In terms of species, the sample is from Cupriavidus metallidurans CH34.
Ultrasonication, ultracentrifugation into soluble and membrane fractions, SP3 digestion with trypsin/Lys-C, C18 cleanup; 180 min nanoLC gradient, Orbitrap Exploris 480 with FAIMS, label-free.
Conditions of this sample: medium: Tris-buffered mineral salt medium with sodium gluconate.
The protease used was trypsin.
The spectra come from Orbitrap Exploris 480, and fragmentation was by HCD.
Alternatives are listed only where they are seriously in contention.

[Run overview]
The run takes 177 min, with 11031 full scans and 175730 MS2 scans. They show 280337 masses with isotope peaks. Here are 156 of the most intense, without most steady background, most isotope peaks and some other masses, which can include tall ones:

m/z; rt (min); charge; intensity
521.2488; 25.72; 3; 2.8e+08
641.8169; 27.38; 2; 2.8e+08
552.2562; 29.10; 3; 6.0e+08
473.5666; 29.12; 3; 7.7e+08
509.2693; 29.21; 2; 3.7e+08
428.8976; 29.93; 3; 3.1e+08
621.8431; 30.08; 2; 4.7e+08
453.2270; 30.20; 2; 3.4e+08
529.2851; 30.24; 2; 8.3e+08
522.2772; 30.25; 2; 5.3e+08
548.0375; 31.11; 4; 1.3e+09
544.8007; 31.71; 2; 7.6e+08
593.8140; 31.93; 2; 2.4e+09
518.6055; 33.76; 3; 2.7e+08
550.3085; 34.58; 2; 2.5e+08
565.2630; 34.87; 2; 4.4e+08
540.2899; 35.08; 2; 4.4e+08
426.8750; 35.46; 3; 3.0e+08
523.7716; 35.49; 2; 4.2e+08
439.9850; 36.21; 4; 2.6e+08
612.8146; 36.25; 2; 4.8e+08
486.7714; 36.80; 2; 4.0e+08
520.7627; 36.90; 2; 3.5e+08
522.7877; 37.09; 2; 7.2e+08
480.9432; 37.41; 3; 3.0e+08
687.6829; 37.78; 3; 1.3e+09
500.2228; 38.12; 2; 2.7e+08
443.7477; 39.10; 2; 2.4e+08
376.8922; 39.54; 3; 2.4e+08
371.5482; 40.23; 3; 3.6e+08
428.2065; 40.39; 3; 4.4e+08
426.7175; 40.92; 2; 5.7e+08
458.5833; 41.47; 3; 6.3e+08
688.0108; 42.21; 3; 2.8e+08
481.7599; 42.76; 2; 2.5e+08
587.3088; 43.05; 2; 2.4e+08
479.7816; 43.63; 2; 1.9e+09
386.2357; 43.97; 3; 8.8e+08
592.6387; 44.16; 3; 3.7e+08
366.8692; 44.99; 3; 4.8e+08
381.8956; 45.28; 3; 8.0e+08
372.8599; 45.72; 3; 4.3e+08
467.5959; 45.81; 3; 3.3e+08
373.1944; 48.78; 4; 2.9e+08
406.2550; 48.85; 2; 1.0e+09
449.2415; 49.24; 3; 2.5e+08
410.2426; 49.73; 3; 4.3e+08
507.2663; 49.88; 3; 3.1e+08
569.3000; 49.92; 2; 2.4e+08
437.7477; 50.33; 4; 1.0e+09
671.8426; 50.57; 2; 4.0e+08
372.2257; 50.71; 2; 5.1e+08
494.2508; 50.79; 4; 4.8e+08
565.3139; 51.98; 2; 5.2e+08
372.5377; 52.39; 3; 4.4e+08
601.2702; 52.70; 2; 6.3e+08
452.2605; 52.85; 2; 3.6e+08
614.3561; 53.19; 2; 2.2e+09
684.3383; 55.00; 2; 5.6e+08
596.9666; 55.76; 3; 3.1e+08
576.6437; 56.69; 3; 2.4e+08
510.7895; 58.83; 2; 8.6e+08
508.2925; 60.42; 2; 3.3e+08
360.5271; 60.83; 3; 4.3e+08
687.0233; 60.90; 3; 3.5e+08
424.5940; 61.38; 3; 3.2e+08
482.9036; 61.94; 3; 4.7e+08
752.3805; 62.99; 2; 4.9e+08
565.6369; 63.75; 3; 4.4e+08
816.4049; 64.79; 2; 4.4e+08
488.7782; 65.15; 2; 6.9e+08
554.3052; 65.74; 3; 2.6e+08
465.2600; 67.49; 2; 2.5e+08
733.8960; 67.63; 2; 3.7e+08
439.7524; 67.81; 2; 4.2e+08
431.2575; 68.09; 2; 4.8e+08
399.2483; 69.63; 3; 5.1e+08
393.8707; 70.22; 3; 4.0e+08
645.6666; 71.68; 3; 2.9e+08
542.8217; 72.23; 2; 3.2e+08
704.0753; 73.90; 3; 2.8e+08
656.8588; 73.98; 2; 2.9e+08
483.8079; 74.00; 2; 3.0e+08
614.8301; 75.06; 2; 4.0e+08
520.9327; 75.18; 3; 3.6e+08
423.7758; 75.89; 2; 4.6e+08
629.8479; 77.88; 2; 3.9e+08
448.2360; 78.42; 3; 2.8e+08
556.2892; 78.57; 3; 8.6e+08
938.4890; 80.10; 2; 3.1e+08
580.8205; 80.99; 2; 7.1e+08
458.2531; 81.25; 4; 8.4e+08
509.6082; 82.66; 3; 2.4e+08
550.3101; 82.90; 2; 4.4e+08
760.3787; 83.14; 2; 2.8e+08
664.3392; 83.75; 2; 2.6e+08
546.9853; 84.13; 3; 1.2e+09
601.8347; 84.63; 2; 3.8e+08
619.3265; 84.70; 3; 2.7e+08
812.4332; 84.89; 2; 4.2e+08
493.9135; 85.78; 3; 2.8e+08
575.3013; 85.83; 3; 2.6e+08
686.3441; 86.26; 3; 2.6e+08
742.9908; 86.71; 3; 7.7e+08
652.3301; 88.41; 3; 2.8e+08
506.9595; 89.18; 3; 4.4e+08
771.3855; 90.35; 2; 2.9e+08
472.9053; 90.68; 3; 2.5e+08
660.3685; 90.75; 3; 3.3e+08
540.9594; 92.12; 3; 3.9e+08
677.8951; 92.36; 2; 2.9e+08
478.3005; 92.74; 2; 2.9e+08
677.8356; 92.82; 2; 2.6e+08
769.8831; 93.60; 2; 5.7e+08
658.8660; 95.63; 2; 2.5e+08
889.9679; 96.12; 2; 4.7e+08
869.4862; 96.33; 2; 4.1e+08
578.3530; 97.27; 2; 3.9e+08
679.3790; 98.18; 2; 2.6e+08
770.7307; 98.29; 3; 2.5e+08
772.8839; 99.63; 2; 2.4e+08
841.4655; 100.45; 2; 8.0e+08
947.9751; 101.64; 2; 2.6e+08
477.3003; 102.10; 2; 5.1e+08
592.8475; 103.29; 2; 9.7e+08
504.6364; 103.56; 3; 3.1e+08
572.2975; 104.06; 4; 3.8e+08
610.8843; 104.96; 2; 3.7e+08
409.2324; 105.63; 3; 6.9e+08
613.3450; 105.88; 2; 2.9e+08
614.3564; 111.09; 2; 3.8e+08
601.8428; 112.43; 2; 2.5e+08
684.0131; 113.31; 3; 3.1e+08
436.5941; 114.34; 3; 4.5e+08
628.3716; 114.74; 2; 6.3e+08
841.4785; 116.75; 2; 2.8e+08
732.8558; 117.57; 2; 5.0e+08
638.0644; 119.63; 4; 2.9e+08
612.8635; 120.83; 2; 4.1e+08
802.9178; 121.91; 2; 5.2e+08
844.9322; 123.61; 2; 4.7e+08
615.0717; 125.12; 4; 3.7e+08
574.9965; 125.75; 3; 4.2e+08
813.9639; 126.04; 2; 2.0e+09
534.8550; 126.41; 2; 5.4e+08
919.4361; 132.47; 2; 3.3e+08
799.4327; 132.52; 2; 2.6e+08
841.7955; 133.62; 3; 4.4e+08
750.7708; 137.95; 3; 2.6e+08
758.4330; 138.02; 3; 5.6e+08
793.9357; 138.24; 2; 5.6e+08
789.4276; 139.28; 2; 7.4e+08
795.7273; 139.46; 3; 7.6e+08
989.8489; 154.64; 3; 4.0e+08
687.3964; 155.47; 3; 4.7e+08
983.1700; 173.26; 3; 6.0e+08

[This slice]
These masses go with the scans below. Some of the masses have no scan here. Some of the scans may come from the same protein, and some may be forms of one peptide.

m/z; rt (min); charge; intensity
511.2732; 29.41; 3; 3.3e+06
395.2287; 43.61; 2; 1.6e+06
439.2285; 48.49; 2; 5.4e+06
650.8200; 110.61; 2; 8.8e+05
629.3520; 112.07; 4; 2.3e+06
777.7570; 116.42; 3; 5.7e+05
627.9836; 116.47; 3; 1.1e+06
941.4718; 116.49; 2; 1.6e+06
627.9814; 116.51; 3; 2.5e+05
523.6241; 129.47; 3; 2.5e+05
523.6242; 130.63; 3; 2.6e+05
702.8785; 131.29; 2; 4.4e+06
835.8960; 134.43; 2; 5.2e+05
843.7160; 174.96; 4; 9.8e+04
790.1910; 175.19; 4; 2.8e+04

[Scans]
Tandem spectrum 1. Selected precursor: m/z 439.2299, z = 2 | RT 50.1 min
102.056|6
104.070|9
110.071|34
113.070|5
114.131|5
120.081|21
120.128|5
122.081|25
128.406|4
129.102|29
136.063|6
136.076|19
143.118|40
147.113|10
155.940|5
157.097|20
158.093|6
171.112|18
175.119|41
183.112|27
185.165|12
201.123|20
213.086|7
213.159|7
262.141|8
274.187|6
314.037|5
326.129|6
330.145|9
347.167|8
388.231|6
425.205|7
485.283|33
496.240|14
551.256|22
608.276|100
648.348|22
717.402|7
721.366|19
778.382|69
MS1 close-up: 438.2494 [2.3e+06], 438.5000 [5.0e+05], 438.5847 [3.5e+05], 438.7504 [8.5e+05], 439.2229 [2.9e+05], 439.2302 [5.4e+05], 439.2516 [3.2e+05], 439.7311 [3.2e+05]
Best hit: VGLGGFGDR, 0.99
Annotated peaks:
120.081  Imm-F
129.102  a2
143.118  GL-CO internal
157.097  b2
158.093  y1-NH3
171.112  GL internal
175.119  y1
347.167  y3
551.256  y5
608.276  y6
721.366  y7
778.382  y8

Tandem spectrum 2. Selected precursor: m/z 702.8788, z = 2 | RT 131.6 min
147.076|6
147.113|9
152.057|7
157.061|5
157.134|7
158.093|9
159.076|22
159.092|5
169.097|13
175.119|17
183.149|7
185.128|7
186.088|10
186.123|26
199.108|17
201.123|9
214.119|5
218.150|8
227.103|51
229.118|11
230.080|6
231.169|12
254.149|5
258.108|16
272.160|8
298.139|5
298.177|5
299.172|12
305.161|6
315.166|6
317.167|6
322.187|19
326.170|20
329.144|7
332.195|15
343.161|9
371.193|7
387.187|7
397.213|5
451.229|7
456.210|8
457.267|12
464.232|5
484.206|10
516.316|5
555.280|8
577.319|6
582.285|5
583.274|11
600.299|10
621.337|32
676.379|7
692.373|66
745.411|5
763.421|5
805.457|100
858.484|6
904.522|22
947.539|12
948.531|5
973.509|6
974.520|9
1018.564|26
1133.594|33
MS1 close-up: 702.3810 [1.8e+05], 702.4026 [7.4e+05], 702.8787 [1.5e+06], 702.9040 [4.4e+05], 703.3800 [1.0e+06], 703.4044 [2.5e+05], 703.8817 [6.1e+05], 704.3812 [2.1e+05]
Best hit: SALDNVIAGLEFR, 0.99
Annotated peaks:
157.134  AL-CO internal
158.093  y1-NH3
159.076  b2
175.119  y1
185.128  AL internal
186.123  NV-CO internal
201.123  LD-CO internal
214.119  NV internal
229.118  LD internal
254.149  b3-H2O
272.160  b3
305.161  y2-NH3
322.187  y2
329.144  DNV internal
343.161  LDN internal
371.193  AGLE internal
387.187  b4
451.229  y3
484.206  b5-NH3
582.285  b6-H2O
583.274  b6-NH3
600.299  b6
621.337  y5
692.373  y6
805.457  y7
904.522  y8
1018.564  y9
1133.594  y10

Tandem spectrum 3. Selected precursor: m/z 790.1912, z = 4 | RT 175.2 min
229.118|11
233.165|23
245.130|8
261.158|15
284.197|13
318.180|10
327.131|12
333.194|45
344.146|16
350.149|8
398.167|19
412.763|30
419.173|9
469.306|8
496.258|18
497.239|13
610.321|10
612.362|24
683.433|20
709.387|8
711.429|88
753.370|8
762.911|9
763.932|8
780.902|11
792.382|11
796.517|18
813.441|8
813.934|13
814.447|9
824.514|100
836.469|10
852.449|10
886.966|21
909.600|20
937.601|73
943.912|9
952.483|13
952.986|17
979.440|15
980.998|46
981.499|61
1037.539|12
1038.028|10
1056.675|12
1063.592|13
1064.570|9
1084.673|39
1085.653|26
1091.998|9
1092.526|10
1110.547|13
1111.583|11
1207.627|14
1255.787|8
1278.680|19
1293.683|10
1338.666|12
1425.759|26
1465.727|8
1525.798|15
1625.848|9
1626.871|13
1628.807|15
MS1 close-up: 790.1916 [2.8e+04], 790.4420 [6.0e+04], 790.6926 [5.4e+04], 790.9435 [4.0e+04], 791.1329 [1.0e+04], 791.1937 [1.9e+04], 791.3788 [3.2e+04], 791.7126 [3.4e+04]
Best hit: RLGVWVLLFLGMFTVFAWRLNAAYWK, 0.99
Annotated peaks:
318.180  FLG internal
333.194  y2
350.149  YW internal
412.763  b7 2+
469.306  b8 2+
496.258  y3
612.362  b5
683.433  a6
711.429  b6
762.911  y12 2+
796.517  a7
813.441  y13 2+
824.514  b7
886.966  y14 2+
909.600  a8
937.601  b8
952.483  y15 2+
952.986  y15 2+ 13C
980.998  y16 2+
981.499  y16 2+ 13C
1037.539  y17 2+
1056.675  a9
1084.673  b9
1207.627  y9
1278.680  y10
1425.759  y11
1625.848  y13

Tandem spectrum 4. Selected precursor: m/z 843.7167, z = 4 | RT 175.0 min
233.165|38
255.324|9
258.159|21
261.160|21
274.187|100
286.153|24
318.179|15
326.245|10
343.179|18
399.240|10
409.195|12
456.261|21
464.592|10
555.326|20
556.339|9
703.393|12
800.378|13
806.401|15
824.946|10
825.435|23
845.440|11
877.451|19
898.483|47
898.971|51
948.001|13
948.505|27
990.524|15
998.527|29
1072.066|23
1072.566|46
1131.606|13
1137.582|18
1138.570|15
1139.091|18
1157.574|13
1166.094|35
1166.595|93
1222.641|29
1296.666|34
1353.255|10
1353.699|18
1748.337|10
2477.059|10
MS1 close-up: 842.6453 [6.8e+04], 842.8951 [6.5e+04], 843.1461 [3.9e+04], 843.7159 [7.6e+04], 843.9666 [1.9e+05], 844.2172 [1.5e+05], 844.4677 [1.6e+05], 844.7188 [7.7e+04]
Best hit: LGVWVLLFLGMFTVFAWRLNAAYWKDVR, 0.90
Annotated peaks:
274.187  y2
318.179  FLG internal
326.245  VLL internal
343.179  GVW internal
399.240  WVL internal
456.261  b4
464.592  y11 3+
555.326  b5
703.393  y5
824.946  y13 2+
898.483  y14 2+
948.001  y15 2+
948.505  y15 2+ 13C
990.524  y8-H2O
998.527  y16 2+
1072.066  y17 2+
1072.566  y17 2+ 13C
1137.582  y18 2+
1157.574  y19-NH3 2+
1166.094  y19 2+
1166.595  y19 2+ 13C
1222.641  y20 2+

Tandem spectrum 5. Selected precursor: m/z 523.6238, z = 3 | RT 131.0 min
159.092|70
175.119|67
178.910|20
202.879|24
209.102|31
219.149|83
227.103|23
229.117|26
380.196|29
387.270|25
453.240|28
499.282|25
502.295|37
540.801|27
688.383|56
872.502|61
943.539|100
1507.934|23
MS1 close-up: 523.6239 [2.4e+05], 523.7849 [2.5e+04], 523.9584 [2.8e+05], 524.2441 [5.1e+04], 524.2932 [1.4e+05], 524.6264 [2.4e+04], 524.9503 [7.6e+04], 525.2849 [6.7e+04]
Best hit: FVELHAAIWDVLR, 0.99
Annotated peaks:
159.092  Imm-W
175.119  y1
209.102  HA internal
219.149  a2
229.117  VE internal
380.196  ELH internal
387.270  y3
502.295  y4
540.801  y9 2+
688.383  y5
872.502  y7
943.539  y8

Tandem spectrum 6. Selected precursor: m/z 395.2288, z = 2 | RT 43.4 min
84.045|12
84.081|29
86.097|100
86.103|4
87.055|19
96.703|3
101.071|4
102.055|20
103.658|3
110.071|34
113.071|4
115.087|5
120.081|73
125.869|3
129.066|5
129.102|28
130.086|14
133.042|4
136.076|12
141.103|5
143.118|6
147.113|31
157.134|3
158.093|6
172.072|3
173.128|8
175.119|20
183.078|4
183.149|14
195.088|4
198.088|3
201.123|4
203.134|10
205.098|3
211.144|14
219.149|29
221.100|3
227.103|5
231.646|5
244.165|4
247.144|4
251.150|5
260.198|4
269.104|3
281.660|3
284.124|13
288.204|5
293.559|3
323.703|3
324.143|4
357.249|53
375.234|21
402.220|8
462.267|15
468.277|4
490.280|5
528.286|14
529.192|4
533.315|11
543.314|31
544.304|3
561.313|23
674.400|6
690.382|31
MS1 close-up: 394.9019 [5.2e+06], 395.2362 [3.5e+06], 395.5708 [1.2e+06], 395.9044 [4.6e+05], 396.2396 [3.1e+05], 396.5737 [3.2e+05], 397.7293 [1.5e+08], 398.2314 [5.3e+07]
Best hit: VFGEPLK, 0.70; or other, 0.30
Annotated peaks:
84.045  Imm-E-H2O
84.081  Imm-K-NH3
86.097  Imm-L/I
102.055  Imm-E
120.081  Imm-F
129.102  y1-H2O
130.086  y1-NH3
147.113  y1
183.149  PL-CO internal
205.098  FG internal
211.144  PL internal
219.149  a2
227.103  EP internal
247.144  b2
260.198  y2
284.124  GEP internal
357.249  y3
468.277  y4-H2O
543.314  y5
690.382  y6

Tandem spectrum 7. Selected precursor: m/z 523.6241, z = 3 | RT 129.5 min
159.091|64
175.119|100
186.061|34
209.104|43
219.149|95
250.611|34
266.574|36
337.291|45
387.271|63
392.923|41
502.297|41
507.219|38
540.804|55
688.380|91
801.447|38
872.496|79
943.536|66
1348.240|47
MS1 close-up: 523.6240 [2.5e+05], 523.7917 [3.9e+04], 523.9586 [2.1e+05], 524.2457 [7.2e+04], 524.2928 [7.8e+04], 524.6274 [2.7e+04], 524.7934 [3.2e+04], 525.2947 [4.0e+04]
Same precursor as scan 5, but 2 min earlier. Shared peaks include scan 5's y1, y3, y4, y5, y7, y8 and y9 2+.
Best hit: FVELHAAIWDVLR, 0.99
Annotated peaks:
159.091  Imm-W
175.119  y1
209.104  HA internal
219.149  a2
387.271  y3
502.297  y4
540.804  y9 2+
688.380  y5
801.447  y6
872.496  y7
943.536  y8

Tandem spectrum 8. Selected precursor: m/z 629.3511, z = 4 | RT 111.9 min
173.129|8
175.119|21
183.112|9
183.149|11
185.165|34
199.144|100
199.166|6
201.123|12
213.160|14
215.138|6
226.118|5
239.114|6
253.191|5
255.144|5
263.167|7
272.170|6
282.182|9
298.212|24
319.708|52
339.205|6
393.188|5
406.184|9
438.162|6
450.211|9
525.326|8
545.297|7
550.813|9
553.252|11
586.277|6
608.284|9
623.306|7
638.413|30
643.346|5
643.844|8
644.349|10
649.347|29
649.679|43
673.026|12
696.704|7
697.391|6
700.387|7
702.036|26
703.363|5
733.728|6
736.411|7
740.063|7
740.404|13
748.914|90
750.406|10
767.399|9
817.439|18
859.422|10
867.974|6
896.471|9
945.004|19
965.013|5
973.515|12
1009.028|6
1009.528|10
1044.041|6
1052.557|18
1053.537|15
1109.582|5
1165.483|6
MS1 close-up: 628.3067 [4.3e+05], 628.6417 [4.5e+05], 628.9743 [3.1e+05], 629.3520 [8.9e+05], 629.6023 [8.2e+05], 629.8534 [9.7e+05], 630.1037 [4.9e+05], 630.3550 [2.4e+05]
Best hit: VVVLSAGPGTHPIGEFSIDLPRPR, 0.99
Annotated peaks:
173.129  LS-CO internal
175.119  y1
183.112  LS-H2O internal
185.165  VL-CO internal
199.144  b2
201.123  LS internal
213.160  VL internal
226.118  AGP internal
239.114  TH internal
255.144  y2-NH3
263.167  y4 2+
272.170  y2
298.212  b3
319.708  y5 2+
393.188  PGTH internal
525.326  y4
545.297  y14 3+
550.813  y9 2+
638.413  y5
643.844  y11 2+
644.349  y11 2+ 13C
649.347  y18 3+
649.679  y18 3+ 13C
673.026  y19 3+
700.387  y12 2+
702.036  y20 3+
736.411  y6-NH3
740.404  y13-NH3 2+
748.914  y13 2+
817.439  y14 2+
867.974  y15 2+
896.471  y16 2+
945.004  y17 2+
973.515  y18 2+
1009.028  y19 2+
1009.528  y19 2+ 13C
1044.041  y20-NH3 2+
1052.557  y20 2+

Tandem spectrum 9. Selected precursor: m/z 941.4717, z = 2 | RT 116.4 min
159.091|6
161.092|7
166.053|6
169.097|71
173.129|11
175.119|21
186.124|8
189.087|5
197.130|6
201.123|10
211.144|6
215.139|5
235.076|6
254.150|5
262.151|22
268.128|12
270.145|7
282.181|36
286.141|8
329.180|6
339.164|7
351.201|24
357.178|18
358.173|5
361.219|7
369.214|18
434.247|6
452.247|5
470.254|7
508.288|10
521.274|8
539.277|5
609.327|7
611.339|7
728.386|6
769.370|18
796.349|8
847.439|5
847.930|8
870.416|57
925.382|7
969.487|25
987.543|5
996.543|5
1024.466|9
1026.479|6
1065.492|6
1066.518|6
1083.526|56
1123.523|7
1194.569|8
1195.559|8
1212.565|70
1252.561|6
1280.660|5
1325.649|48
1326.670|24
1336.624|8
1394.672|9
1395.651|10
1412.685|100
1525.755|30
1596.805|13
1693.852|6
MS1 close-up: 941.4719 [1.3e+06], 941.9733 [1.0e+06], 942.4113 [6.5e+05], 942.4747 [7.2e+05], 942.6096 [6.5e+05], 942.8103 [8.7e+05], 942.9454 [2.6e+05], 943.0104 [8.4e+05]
Best hit: STPALSLENVTC(+57.02)TFVSR, 0.99
Annotated peaks:
161.092  a2
169.097  PA internal
173.129  LS-CO internal
175.119  y1
189.087  b2
201.123  LS internal
262.151  y2
268.128  b3-H2O
270.145  TPA internal
282.181  PAL internal
286.141  b3
329.180  a4
339.164  b4-H2O
357.178  b4
361.219  y3
369.214  PALS internal
452.247  b5-H2O
470.254  b5
508.288  y4
539.277  b6-H2O
609.327  y5
611.339  PALSLE internal
769.370  y6
847.439  y15 2+
870.416  y7
969.487  y8
1083.526  y9
1194.569  y10-H2O
1195.559  y10-NH3
1212.565  y10
1325.649  y11
1394.672  y12-H2O
1395.651  y12-NH3
1412.685  y12
1525.755  y13
1596.805  y14
1693.852  y15

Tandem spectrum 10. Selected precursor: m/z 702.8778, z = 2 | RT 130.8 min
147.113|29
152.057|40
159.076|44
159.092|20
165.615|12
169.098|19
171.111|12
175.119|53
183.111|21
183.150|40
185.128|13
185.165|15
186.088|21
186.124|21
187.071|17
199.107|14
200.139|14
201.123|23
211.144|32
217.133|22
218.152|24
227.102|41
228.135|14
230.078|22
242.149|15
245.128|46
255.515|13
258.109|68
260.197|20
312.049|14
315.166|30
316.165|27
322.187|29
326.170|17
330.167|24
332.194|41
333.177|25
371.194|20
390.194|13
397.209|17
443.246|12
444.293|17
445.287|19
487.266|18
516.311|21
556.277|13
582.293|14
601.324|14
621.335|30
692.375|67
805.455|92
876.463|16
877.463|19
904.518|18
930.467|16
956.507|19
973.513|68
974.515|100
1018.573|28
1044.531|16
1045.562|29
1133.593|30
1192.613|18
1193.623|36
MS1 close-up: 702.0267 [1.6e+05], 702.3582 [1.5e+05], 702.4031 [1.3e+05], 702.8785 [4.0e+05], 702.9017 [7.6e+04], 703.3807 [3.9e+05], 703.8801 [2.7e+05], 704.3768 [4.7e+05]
The same precursor as scan 2. The peaks in common include that scan's y1, y2, y5, y6, y7, y8, y9 and y10.
Best hit: SALDNVIAGLEFR, 0.99
Annotated peaks:
159.076  b2
175.119  y1
242.149  IAG internal
322.187  y2
371.194  AGLE internal
582.293  b6-H2O
621.335  y5
692.375  y6
805.455  y7
904.518  y8
1018.573  y9
1133.593  y10

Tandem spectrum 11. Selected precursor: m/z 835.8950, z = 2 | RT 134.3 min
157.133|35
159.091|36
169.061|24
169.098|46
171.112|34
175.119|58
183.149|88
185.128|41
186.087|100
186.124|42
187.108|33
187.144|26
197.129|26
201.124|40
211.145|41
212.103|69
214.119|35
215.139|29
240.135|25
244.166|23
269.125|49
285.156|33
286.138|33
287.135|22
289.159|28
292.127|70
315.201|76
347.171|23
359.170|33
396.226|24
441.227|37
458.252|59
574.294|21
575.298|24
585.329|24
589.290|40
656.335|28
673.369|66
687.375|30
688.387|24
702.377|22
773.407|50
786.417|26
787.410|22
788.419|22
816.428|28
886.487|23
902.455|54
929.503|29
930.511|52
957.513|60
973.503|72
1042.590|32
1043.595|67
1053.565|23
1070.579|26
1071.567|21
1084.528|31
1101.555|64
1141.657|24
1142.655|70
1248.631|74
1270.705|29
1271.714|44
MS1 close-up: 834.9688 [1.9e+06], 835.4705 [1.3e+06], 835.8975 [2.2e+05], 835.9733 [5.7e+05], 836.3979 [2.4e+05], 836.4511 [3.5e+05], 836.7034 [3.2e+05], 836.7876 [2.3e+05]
Best hit: AGYMFQAEALMPWR, 0.99
Annotated peaks:
159.091  Imm-W
175.119  y1
292.127  b3
347.171  FQA internal
441.227  y3-NH3
458.252  y3
589.290  y4
702.377  y5
773.407  y6
902.455  y7
973.503  y8
1084.528  y9-NH3
1101.555  y9
1248.631  y10

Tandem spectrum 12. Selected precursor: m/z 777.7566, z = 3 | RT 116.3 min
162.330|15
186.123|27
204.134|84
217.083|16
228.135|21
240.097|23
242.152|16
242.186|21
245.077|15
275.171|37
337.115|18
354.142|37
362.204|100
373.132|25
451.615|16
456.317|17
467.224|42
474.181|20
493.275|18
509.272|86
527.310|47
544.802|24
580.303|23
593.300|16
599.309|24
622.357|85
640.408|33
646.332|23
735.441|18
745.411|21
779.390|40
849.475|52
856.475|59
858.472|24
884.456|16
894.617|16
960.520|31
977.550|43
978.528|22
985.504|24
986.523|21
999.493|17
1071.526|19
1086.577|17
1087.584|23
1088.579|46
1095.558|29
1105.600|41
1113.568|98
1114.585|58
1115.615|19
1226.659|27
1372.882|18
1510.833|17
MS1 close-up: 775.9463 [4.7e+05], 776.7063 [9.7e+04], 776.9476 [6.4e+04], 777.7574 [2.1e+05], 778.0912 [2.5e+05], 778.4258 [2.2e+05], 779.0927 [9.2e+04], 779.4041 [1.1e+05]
Best hit: LKGLDLTDEQIQQNLLFSAGK, 0.99
Annotated peaks:
186.123  y2-H2O
204.134  y2
217.083  TD internal
228.135  NL internal
242.152  QI internal
242.186  b2
245.077  DE internal
275.171  y3
362.204  y4
373.132  DEQ internal
474.181  TDEQ internal
509.272  y5
622.357  y6
640.408  b6
735.441  y7
849.475  y8
856.475  b8
960.520  y9-NH3
977.550  y9
1087.584  y10-H2O
1088.579  y10-NH3
1095.558  b10-H2O
1105.600  y10
1113.568  b10
1226.659  b11

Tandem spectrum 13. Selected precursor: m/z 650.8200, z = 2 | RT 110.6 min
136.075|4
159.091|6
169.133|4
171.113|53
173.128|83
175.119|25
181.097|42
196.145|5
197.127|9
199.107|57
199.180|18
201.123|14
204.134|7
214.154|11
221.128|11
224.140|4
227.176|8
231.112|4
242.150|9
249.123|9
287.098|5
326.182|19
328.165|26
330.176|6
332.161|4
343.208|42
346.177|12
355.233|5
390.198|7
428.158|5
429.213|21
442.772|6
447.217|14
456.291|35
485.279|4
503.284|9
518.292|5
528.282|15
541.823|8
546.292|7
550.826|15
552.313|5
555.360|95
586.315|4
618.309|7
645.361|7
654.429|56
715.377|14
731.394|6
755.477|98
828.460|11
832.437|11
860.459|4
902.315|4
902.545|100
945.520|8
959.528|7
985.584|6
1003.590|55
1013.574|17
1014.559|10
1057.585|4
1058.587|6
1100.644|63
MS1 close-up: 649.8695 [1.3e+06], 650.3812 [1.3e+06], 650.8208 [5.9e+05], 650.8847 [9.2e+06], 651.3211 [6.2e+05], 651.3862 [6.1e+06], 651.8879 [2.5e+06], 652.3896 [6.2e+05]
Best hit: GNDWLYTYLR, 0.90
Annotated peaks:
136.075  Imm-Y
159.091  Imm-W
175.119  y1
287.098  b3
552.313  y4
715.377  y5
828.460  y6

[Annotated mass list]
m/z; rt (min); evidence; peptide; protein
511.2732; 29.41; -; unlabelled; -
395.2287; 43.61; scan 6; VFGEPLK (uncertain); ABC-type transporter, ATPase component: NitT family (Q1LLH6), if the peptide is right
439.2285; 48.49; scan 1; VGLGGFGDR; ABC-type transporter, ATPase component: NitT family (Q1LLH6)
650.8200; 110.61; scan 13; GNDWLYTYLR; petC
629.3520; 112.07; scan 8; VVVLSAGPGTHPIGEFSIDLPRPR; ABC-type transporter, ATPase component: NitT family (Q1LLH6)
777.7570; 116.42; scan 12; LKGLDLTDEQIQQNLLFSAGK; petC
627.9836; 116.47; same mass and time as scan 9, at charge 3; STPALSLENVTC(+57.02)TFVSR; ABC-type transporter, ATPase component: NitT family (Q1LLH6)
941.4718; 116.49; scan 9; STPALSLENVTC(+57.02)TFVSR; ABC-type transporter, ATPase component: NitT family (Q1LLH6)
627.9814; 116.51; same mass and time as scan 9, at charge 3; STPALSLENVTC(+57.02)TFVSR; ABC-type transporter, ATPase component: NitT family (Q1LLH6)
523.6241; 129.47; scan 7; FVELHAAIWDVLR; ABC-type transporter, ATPase component: NitT family (Q1LLH6)
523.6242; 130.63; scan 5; FVELHAAIWDVLR; ABC-type transporter, ATPase component: NitT family (Q1LLH6)
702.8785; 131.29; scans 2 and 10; SALDNVIAGLEFR; ABC-type transporter, ATPase component: NitT family (Q1LLH6)
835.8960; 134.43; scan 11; AGYMFQAEALMPWR; ABC-type transporter, ATPase component: NitT family (Q1LLH6)
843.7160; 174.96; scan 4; LGVWVLLFLGMFTVFAWRLNAAYWKDVR; petC
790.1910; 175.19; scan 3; RLGVWVLLFLGMFTVFAWRLNAAYWK; petC

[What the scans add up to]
- Scans 1, 2, 5, 7, 8, 9, 10 and 11: 6 peptides of ABC-type transporter, ATPase component: NitT family (Rmet_2121, Q1LLH6). These scans cover residues 2-18, 83-109, 127-135, 210-233 and 244-256 of its 270 residues. Scan 6 may belong here too.
- Scans 3, 4, 12 and 13: 4 peptides of Cytochrome c1 (Transmembrane protein) (petC, Q1LIC6). These scans cover residues 67-87, 120-129 and 219-247 of its 247 residues.